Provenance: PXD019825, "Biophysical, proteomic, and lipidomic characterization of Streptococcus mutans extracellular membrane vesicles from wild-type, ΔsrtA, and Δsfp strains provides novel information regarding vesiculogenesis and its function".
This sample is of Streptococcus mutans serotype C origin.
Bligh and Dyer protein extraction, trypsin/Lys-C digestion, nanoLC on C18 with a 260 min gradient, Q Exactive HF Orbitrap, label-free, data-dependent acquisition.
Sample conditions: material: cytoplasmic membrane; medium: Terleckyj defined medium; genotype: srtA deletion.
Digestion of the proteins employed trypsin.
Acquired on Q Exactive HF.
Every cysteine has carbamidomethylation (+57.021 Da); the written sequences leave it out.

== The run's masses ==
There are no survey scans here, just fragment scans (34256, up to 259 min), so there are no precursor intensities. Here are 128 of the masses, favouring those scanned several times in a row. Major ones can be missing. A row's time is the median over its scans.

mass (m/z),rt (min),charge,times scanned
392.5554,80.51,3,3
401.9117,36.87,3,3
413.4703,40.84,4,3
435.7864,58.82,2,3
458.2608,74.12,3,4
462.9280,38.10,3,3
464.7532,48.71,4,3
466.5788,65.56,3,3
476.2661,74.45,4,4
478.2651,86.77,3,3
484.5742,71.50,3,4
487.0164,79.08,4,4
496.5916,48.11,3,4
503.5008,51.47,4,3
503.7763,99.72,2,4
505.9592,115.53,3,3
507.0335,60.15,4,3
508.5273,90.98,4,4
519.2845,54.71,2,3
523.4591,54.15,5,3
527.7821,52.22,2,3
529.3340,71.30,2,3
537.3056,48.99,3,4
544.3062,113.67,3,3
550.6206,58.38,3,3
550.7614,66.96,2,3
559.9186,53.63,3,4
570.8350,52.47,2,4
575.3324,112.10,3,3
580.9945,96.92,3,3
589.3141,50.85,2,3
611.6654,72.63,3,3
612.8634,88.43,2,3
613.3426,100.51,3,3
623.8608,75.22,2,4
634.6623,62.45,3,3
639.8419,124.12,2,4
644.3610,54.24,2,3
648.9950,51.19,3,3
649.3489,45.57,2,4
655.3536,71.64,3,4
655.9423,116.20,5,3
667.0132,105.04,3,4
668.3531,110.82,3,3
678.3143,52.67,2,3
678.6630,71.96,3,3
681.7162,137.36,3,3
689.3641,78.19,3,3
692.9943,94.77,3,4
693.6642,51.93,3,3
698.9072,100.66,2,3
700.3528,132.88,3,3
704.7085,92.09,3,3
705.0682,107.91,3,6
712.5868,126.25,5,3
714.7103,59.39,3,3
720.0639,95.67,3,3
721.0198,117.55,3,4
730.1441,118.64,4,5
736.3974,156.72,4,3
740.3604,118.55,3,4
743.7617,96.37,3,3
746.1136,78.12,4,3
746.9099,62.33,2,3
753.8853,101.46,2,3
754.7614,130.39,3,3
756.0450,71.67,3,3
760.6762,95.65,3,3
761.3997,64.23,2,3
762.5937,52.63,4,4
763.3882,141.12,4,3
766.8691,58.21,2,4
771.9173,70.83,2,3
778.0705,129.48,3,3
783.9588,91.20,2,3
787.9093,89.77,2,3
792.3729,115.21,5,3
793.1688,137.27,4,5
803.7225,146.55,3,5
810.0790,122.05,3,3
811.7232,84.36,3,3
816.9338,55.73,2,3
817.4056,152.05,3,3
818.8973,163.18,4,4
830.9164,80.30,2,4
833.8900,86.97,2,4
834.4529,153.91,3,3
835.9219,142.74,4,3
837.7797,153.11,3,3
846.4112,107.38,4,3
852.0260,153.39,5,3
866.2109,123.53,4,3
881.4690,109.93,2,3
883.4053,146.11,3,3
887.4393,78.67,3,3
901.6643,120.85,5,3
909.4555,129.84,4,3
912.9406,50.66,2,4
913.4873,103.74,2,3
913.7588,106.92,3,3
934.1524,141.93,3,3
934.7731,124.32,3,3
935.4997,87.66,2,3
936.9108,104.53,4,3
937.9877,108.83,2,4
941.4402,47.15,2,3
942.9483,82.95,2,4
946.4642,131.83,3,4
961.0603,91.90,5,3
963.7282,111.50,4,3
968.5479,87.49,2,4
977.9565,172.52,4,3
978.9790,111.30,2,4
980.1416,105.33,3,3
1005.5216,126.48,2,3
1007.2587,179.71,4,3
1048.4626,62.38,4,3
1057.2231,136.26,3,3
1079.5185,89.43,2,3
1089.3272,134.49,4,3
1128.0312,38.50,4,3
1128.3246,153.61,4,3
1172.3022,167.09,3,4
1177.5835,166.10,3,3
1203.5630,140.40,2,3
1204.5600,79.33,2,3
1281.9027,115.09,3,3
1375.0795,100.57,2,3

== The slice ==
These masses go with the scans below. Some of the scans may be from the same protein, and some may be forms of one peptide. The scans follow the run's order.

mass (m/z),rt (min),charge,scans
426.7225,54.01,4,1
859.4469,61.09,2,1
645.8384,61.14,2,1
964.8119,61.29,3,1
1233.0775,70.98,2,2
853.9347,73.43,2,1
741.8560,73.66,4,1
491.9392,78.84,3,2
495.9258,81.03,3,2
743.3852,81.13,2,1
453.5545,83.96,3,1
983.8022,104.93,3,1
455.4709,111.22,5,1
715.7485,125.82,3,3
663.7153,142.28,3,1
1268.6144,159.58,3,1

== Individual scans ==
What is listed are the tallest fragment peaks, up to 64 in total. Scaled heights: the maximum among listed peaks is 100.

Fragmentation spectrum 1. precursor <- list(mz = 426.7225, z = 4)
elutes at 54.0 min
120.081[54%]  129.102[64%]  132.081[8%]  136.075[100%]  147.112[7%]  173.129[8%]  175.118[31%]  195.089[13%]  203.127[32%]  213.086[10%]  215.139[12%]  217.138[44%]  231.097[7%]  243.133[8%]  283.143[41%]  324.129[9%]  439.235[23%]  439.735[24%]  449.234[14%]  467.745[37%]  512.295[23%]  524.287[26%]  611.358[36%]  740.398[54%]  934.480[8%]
Likeliest peptide: EELEGVIGHEVSHIR
Confidence: 99%
Alternatives: none
Explained peaks: 175.118 -> y1; 231.097 -> a2; 324.129 -> int GHE; 439.235 -> y7^2; 439.735 -> y7^2 isotope; 467.745 -> y8^2; 512.295 -> y4; 524.287 -> y9^2; 611.358 -> y5; 740.398 -> y6; 934.480 -> y8

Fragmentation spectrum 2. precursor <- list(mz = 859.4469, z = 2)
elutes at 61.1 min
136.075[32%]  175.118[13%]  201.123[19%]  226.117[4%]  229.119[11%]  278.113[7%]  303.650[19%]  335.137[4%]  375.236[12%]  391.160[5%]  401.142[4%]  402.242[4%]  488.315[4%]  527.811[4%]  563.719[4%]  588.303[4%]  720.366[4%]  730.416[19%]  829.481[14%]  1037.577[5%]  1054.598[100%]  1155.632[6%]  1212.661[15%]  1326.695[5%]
Likeliest peptide: EVYNGTPQVNQISLR
Confidence: 99%
Alternatives: none
Explained peaks: 136.075 -> Y immonium; 175.118 -> y1; 201.123 -> a2; 226.117 -> int PQ; 229.119 -> b2; 278.113 -> int YN; 375.236 -> y3; 488.315 -> y4; 527.811 -> y9^2; 730.416 -> y6; 829.481 -> y7; 1037.577 -> y9-NH3; 1054.598 -> y9; 1155.632 -> y10; 1212.661 -> y11; 1326.695 -> y12

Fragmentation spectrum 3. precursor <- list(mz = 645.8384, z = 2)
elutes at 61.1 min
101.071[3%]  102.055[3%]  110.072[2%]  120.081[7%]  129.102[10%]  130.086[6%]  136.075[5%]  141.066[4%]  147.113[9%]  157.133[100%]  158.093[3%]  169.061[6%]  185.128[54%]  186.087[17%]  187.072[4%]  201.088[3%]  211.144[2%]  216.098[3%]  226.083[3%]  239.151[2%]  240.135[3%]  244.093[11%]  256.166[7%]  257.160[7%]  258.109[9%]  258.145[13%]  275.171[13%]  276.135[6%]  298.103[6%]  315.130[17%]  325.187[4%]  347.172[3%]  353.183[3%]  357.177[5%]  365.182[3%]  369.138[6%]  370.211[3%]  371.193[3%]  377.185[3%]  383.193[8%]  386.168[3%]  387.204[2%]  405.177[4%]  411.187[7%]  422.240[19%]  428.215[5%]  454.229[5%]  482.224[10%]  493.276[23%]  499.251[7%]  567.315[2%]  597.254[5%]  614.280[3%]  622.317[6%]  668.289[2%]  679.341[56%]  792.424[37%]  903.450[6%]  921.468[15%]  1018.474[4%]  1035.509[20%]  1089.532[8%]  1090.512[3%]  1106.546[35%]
Likeliest peptide: AIANELGEAFQK
Confidence: 99%
Alternatives: none
Explained peaks: 101.071 -> Q immonium; 102.055 -> E immonium; 120.081 -> F immonium; 129.102 -> y1-H2O; 130.086 -> y1-NH3; 147.113 -> y1; 157.133 -> a2; 158.093 -> int AN-CO; 169.061 -> int GE-H2O; 185.128 -> b2; 186.087 -> int AN; 187.072 -> int GE; 201.088 -> int EA; 216.098 -> int NE-CO; 226.083 -> int NE-H2O; 244.093 -> int NE; 256.166 -> b3; 257.160 -> y2-H2O; 258.109 -> int GEA; 258.145 -> y2-NH3; 275.171 -> y2; 276.135 -> int FQ; 315.130 -> int ANE; 347.172 -> int AFQ; 353.183 -> b4-NH3; 357.177 -> int NEL; 370.211 -> b4; 371.193 -> int LGEA; 405.177 -> int GEAF; 422.240 -> y3; 428.215 -> int IANE; 482.224 -> b5-NH3; 493.276 -> y4; 499.251 -> b5; 622.317 -> y5; 679.341 -> y6; 792.424 -> y7; 903.450 -> y8-H2O; 921.468 -> y8; 1018.474 -> y9-NH3; 1035.509 -> y9; 1106.546 -> y10

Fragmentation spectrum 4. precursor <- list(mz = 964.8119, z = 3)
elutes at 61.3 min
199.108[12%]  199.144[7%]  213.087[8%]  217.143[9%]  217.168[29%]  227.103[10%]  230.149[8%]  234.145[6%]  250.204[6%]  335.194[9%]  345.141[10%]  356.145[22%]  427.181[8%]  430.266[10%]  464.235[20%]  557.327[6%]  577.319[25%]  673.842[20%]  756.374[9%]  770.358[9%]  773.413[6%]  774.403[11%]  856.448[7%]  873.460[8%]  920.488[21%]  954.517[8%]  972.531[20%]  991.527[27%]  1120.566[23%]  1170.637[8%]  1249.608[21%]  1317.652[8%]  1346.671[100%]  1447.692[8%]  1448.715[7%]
Likeliest peptide: VVTKESQTVETDQTPEEATEIIETSK
Confidence: 99%
Alternatives: none
Explained peaks: 199.108 -> int TP; 199.144 -> b2; 227.103 -> int PE; 230.149 -> int TK; 234.145 -> y2; 335.194 -> y3; 345.141 -> int ESQ; 356.145 -> int PEE; 427.181 -> int PEEA; 464.235 -> y4; 557.327 -> b5; 577.319 -> y5; 673.842 -> y12^2; 856.448 -> b8-NH3; 873.460 -> b8; 920.488 -> y8; 954.517 -> b9-H2O; 972.531 -> b9; 991.527 -> y9; 1120.566 -> y10; 1249.608 -> y11; 1317.652 -> b12; 1346.671 -> y12; 1447.692 -> y13

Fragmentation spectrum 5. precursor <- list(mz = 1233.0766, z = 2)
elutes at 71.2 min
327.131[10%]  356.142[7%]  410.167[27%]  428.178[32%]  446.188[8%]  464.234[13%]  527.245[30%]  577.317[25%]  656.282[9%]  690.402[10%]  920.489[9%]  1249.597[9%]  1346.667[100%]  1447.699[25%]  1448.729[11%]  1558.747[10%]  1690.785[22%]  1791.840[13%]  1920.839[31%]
Against scan 4, this peptide measures about 427.28 Da lighter. The peaks in common include that scan's y4, y5, y8, y11, y12 and y13. Shifted by that mass: scan 4's b8 to 446.188 (b4 here).
Likeliest peptide: ESQTVETDQTPEEATEIIETSK
Confidence: 90%
Alternatives: none
Explained peaks: 327.131 -> b3-H2O; 356.142 -> int PEE; 428.178 -> b4-H2O; 446.188 -> b4; 464.234 -> y4; 527.245 -> b5-H2O; 577.317 -> y5; 656.282 -> b6-H2O; 690.402 -> y6; 920.489 -> y8; 1249.597 -> y11; 1346.667 -> y12; 1447.699 -> y13; 1558.747 -> y14-NH3; 1690.785 -> y15; 1791.840 -> y16

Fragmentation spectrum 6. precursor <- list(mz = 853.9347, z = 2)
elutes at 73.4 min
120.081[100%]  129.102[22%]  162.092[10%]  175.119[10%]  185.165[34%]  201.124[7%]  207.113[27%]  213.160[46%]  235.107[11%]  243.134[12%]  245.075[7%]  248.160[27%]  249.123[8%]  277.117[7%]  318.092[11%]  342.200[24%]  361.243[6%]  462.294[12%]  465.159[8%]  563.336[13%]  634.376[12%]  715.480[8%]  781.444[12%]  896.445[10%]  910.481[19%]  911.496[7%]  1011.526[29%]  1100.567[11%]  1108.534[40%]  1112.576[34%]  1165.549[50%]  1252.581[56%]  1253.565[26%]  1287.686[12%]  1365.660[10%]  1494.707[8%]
Likeliest peptide: VLELSGPDNTEYTIR
Confidence: 99%
Alternatives: none
Explained peaks: 175.119 -> y1; 185.165 -> a2; 213.160 -> b2; 342.200 -> b3; 896.445 -> y7; 1108.534 -> y9; 1165.549 -> y10; 1252.581 -> y11; 1365.660 -> y12; 1494.707 -> y13

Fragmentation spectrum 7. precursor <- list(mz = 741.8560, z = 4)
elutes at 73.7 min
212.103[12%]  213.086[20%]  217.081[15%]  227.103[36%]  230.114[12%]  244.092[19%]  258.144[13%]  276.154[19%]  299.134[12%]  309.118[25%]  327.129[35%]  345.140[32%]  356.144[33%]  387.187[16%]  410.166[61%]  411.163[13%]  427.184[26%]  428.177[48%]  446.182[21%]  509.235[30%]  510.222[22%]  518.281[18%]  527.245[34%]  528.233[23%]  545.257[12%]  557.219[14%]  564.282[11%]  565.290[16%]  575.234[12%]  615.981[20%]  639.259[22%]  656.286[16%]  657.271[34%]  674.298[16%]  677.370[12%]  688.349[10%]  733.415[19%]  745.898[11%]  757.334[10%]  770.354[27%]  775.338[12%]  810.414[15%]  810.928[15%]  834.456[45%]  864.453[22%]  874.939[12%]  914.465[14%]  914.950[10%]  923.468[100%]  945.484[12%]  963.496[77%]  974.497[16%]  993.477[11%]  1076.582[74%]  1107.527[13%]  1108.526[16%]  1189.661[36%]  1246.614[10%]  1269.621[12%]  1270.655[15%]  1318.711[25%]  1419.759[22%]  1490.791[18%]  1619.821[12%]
Relative to scan 5, the neutral mass is about 499.26 Da heavier. Recurring here: scan 5's b4. Shifted by that mass: scan 5's y4 to 963.496 (y8 here), y5 to 1076.582 (y9 here), y6 to 1189.661 (y10 here), y8 to 1419.759 (y12 here).
Likeliest peptide: ESQTVETDQTPEEATEIIETSKIEEK
Confidence: 99%
Alternatives: none
Explained peaks: 212.103 -> int QT-H2O; 217.081 -> b2; 227.103 -> int PE; 230.114 -> int QT; 244.092 -> int DQ; 258.144 -> y2-H2O; 276.154 -> y2; 327.129 -> b3-H2O; 345.140 -> b3; 356.144 -> int PEE; 387.187 -> y3-H2O; 427.184 -> int PEEA; 428.177 -> b4-H2O; 446.182 -> b4; 518.281 -> y4; 527.245 -> b5-H2O; 528.233 -> b5-NH3; 545.257 -> b5; 615.981 -> y16^3; 656.286 -> b6-H2O; 657.271 -> b6-NH3; 674.298 -> b6; 733.415 -> y6; 745.898 -> y13^2; 757.334 -> b7-H2O; 775.338 -> b7; 810.414 -> y14^2; 834.456 -> y7; 874.939 -> y15^2; 914.465 -> y16-H2O^2; 914.950 -> y16-NH3^2; 923.468 -> y16^2; 945.484 -> y8-H2O; 963.496 -> y8; 1076.582 -> y9; 1189.661 -> y10; 1318.711 -> y11; 1419.759 -> y12; 1490.791 -> y13; 1619.821 -> y14

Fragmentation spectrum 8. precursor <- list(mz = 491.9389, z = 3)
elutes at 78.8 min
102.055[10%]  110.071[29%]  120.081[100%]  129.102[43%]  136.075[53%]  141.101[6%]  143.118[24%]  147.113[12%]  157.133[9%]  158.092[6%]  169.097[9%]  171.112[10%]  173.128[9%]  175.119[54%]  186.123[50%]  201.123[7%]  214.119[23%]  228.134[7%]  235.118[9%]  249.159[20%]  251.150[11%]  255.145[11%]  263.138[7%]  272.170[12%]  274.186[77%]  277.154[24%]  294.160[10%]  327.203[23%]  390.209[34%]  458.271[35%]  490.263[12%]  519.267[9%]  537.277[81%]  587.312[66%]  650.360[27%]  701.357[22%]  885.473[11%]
Likeliest peptide: NVLYVALNPTDVR
Confidence: 99%
Alternatives: none
Explained peaks: 136.075 -> Y immonium; 143.118 -> int VA-CO; 158.092 -> y1-NH3; 171.112 -> int VA; 175.119 -> y1; 186.123 -> a2; 214.119 -> b2; 228.134 -> int LN; 249.159 -> int LY-CO; 263.138 -> int YV; 274.186 -> y2; 277.154 -> int LY; 294.160 -> y5^2; 327.203 -> b3; 490.263 -> b4; 587.312 -> y5; 701.357 -> y6; 885.473 -> y8

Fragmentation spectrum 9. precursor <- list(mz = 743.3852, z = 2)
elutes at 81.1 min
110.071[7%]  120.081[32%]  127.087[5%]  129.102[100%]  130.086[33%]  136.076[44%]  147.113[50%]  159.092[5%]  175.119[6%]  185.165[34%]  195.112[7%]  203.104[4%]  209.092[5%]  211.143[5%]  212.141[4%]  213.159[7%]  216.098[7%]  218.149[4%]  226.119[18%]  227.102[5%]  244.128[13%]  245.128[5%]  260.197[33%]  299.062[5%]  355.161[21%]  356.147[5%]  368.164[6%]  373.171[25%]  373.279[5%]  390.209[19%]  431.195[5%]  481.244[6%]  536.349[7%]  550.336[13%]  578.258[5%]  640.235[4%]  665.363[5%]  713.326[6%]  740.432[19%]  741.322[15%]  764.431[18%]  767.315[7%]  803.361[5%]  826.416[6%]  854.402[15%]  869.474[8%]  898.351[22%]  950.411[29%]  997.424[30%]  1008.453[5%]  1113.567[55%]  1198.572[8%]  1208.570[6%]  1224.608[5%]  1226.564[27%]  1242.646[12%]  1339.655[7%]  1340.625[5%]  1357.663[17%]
Likeliest peptide: KDEPFEGFYLIK
Confidence: 99%
Alternatives: none
Explained peaks: 120.081 -> F immonium; 129.102 -> y1-H2O; 130.086 -> y1-NH3; 136.076 -> Y immonium; 147.113 -> y1; 226.119 -> b2-H2O; 227.102 -> b2-NH3; 244.128 -> b2; 245.128 -> int PF; 260.197 -> y2; 355.161 -> b3-H2O; 356.147 -> b3-NH3; 373.171 -> b3; 373.279 -> y3; 431.195 -> int PFEG; 481.244 -> int GFYL; 536.349 -> y4; 578.258 -> int PFEGF; 740.432 -> y6; 741.322 -> int PFEGFY; 803.361 -> b7; 869.474 -> y7; 1198.572 -> a10; 1208.570 -> b10-H2O; 1226.564 -> b10; 1242.646 -> y10; 1339.655 -> b11; 1340.625 -> y11-NH3; 1357.663 -> y11

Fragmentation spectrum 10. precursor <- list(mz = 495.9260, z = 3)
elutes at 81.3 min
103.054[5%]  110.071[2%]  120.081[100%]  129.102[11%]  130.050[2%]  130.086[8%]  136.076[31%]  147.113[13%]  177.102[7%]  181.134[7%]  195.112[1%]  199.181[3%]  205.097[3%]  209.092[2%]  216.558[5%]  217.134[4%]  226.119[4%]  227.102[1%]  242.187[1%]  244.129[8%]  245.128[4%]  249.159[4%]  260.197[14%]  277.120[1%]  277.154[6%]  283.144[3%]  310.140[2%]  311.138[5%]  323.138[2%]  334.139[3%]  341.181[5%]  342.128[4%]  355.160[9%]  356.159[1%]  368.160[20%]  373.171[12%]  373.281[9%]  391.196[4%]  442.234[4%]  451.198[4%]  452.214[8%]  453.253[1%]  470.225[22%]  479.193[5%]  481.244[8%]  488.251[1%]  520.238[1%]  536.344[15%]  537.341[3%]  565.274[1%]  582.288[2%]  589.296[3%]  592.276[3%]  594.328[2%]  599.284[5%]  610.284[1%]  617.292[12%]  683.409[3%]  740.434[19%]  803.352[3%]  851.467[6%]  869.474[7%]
The same neutral mass as scan 9, at another charge and at about the same time. Shared peaks include scan 9's b3, b7, y1, y2, y3, y4, y6 and y7.
Likeliest peptide: KDEPFEGFYLIK
Confidence: 99%
Alternatives: none
Explained peaks: 120.081 -> F immonium; 129.102 -> y1-H2O; 130.086 -> y1-NH3; 136.076 -> Y immonium; 147.113 -> y1; 177.102 -> int GF-CO; 205.097 -> int GF; 217.134 -> int PF-CO; 226.119 -> b2-H2O; 227.102 -> b2-NH3; 242.187 -> y2-H2O; 244.129 -> b2; 245.128 -> int PF; 249.159 -> int YL-CO; 260.197 -> y2; 277.120 -> int FE; 277.154 -> int YL; 283.144 -> int FY-CO; 311.138 -> int FY; 334.139 -> int FEG; 342.128 -> int DEP; 355.160 -> b3-H2O; 368.160 -> int GFY; 373.171 -> b3; 373.281 -> y3; 452.214 -> b4-H2O; 470.225 -> b4; 481.244 -> int GFYL; 536.344 -> y4; 589.296 -> a5; 599.284 -> b5-H2O; 617.292 -> b5; 683.409 -> y5; 740.434 -> y6; 803.352 -> b7; 851.467 -> y7-H2O; 869.474 -> y7

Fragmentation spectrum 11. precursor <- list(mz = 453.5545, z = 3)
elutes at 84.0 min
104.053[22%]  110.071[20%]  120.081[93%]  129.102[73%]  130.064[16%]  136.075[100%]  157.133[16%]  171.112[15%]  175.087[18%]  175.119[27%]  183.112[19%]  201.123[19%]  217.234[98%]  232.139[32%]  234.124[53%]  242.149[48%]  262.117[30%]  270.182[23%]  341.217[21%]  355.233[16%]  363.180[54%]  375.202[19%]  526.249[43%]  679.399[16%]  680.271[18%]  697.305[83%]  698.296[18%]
Likeliest peptide: NFLSTVGNYMGR
Confidence: 99%
Alternatives: none
Explained peaks: 104.053 -> M immonium; 120.081 -> F immonium; 136.075 -> Y immonium; 175.119 -> y1; 183.112 -> int LS-H2O; 201.123 -> int LS; 232.139 -> y2; 234.124 -> a2; 262.117 -> b2; 363.180 -> y3; 375.202 -> b3; 526.249 -> y4; 697.305 -> y6

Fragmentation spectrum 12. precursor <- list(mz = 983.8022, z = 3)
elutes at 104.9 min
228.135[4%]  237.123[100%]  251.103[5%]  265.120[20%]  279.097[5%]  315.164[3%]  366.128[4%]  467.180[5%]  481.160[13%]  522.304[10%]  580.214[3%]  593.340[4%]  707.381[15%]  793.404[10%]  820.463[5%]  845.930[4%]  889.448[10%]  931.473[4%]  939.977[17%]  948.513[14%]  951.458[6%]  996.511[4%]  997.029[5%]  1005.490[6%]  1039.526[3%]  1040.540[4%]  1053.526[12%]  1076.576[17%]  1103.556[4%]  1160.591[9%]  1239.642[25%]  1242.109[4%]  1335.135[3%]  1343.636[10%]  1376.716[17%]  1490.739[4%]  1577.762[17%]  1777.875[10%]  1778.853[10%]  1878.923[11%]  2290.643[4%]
Likeliest peptide: TYSDYDVNLTSLSNHYQQLNASIFR
Confidence: 99%
Alternatives: none
Explained peaks: 228.135 -> int NL; 237.123 -> a2; 251.103 -> int YS; 265.120 -> b2; 279.097 -> int DY; 315.164 -> int LSN; 366.128 -> int YSD; 467.180 -> b4; 522.304 -> y4; 593.340 -> y5; 707.381 -> y6; 820.463 -> y7; 845.930 -> y14^2; 889.448 -> y15^2; 931.473 -> y16-NH3^2; 939.977 -> y16^2; 948.513 -> y8; 996.511 -> y17^2; 1053.526 -> y18^2; 1076.576 -> y9; 1160.591 -> y20^2; 1239.642 -> y10; 1242.109 -> y21^2; 1376.716 -> y11; 1490.739 -> y12; 1577.762 -> y13; 1777.875 -> y15; 1878.923 -> y16

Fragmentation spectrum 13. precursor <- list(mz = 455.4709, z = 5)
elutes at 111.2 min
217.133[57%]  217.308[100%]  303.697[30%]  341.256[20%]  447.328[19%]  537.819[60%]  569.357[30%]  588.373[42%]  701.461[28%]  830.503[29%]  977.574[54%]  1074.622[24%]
Likeliest peptide: KIVLDVDGVFLPFELTAIKR
Confidence: 90%
Alternatives: none
Explained peaks: 341.256 -> b3; 537.819 -> y9^2; 569.357 -> b5; 588.373 -> y5; 701.461 -> y6; 830.503 -> y7; 977.574 -> y8; 1074.622 -> y9

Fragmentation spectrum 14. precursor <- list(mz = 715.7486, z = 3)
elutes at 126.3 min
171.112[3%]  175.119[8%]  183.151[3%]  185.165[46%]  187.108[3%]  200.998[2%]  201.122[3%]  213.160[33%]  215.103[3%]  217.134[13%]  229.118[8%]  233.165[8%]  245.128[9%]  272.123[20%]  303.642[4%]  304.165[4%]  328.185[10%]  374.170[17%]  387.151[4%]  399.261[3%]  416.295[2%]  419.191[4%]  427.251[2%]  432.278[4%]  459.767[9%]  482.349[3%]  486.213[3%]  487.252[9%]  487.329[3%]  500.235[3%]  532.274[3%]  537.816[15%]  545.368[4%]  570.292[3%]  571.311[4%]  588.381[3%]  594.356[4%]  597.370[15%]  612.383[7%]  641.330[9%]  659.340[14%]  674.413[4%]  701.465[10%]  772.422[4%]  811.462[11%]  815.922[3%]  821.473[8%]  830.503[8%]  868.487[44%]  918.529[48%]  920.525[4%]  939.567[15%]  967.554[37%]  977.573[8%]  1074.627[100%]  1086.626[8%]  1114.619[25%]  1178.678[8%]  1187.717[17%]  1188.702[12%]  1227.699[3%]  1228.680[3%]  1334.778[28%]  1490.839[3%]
Against scan 13, the neutral mass is about 128.09 Da lighter. Shared peaks include that scan's y5, y6, y7, y8, y9 and y9^2. Moved by the same mass: scan 13's b3 to 213.160 (b2 here).
Likeliest peptide: IVLDVDGVFLPFELTAIKR
Confidence: 99%
Alternatives: none
Explained peaks: 175.119 -> y1; 185.165 -> a2; 187.108 -> int DV-CO; 201.122 -> int LD-CO; 213.160 -> b2; 215.103 -> int DV; 217.134 -> int PF-CO; 229.118 -> int LD; 245.128 -> int PF; 272.123 -> int VDG; 304.165 -> int GVF; 328.185 -> int VLD; 374.170 -> int PFE; 387.151 -> int DVDG; 399.261 -> int LTAI; 416.295 -> y3; 419.191 -> int DGVF; 427.251 -> int VLDV; 487.252 -> int LPFE; 487.329 -> y4; 537.816 -> y9^2; 588.381 -> y5; 594.356 -> y10^2; 659.340 -> int PFELTA; 701.465 -> y6; 811.462 -> b8; 830.503 -> y7; 977.573 -> y8; 1074.627 -> y9; 1187.717 -> y10; 1334.778 -> y11

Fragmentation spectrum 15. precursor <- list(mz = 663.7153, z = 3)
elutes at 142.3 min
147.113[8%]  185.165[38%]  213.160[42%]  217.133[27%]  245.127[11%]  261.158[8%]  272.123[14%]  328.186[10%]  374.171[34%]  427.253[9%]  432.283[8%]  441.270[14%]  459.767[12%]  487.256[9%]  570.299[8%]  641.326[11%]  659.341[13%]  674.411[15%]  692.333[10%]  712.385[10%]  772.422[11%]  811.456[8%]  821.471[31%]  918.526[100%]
Compared with scan 14, this peptide measures about 156.10 Da lighter. The peaks in common include scan 14's b2 and b8. Shifted by that mass, divided by the ion's charge: scan 14's y5 to 432.283 (y4 here), y7 to 674.411 (y6 here), y8 to 821.471 (y7 here), y9 to 918.526 (y8 here), y9^2 to 459.767 (y8^2 here).
Likeliest peptide: IVLDVDGVFLPFELTAIK
Confidence: 99%
Alternatives: none
Explained peaks: 147.113 -> y1; 185.165 -> a2; 213.160 -> b2; 217.133 -> int PF-CO; 245.127 -> int PF; 261.158 -> int FL; 272.123 -> int VDG; 328.186 -> int VLD; 374.171 -> int PFE; 427.253 -> int VLDV; 432.283 -> y4; 441.270 -> b4; 459.767 -> y8^2; 487.256 -> int LPFE; 659.341 -> int PFELTA; 674.411 -> y6; 712.385 -> b7; 811.456 -> b8; 821.471 -> y7; 918.526 -> y8

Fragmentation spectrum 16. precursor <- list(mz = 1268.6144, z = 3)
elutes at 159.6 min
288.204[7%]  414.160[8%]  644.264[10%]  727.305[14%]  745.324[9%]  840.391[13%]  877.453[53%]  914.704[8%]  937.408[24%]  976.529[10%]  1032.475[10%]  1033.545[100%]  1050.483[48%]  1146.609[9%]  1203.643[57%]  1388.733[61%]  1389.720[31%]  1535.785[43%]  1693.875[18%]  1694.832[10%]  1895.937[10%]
Likeliest peptide: unknown

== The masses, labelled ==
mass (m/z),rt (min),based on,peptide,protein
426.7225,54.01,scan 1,EELEGVIGHEVSHIR,htpX
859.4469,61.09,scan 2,EVYNGTPQVNQISLR,3'-5' exoribonuclease YhaM family protein (A0AAX1K0H1)
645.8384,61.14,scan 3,AIANELGEAFQK,Glucosyltransferase (A0AAX1K4B5)
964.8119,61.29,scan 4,VVTKESQTVETDQTPEEATEIIETSK,Secreted protein (Q8DSJ6)
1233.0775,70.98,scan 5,ESQTVETDQTPEEATEIIETSK,Secreted protein (Q8DSJ6)
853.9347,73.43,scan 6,VLELSGPDNTEYTIR,3'-5' exoribonuclease YhaM family protein (A0AAX1K0H1)
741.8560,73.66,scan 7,ESQTVETDQTPEEATEIIETSKIEEK,Secreted protein (Q8DSJ6)
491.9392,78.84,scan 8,NVLYVALNPTDVR,YitT family protein (A0AAX1K177)
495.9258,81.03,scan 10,KDEPFEGFYLIK,3'-5' exoribonuclease YhaM family protein (A0AAX1K0H1)
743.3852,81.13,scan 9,KDEPFEGFYLIK,3'-5' exoribonuclease YhaM family protein (A0AAX1K0H1)
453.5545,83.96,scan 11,NFLSTVGNYMGR,Glucosyltransferase (A0AAX1K4B5)
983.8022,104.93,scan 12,TYSDYDVNLTSLSNHYQQLNASIFR,Glucosyltransferase (A0AAX1K4B5)
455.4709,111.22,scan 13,KIVLDVDGVFLPFELTAIKR,Secreted protein (Q8DSJ6)
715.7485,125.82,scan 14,IVLDVDGVFLPFELTAIKR,Secreted protein (Q8DSJ6)
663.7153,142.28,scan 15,IVLDVDGVFLPFELTAIK,Secreted protein (Q8DSJ6)
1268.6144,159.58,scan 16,unknown,-

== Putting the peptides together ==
- Scans 2, 6, 9 and 10: 3 peptides of 3'-5' exoribonuclease YhaM family protein (IGS65_006085, A0AAX1K0H1). These scans cover residues 8-19, 72-86 and 196-210 of its 322 residues.
- Scans 3, 11 and 12: 3 peptides of Glucosyltransferase (IGS65_003950, A0AAX1K4B5). These scans cover residues 350-361, 447-471 and 589-600 of its 603 residues.
- Scans 4, 5, 7, 13, 14 and 15: 6 peptides of Secreted protein (SMU_1787c, Q8DSJ6). These scans cover residues 62-111 of its 127 residues.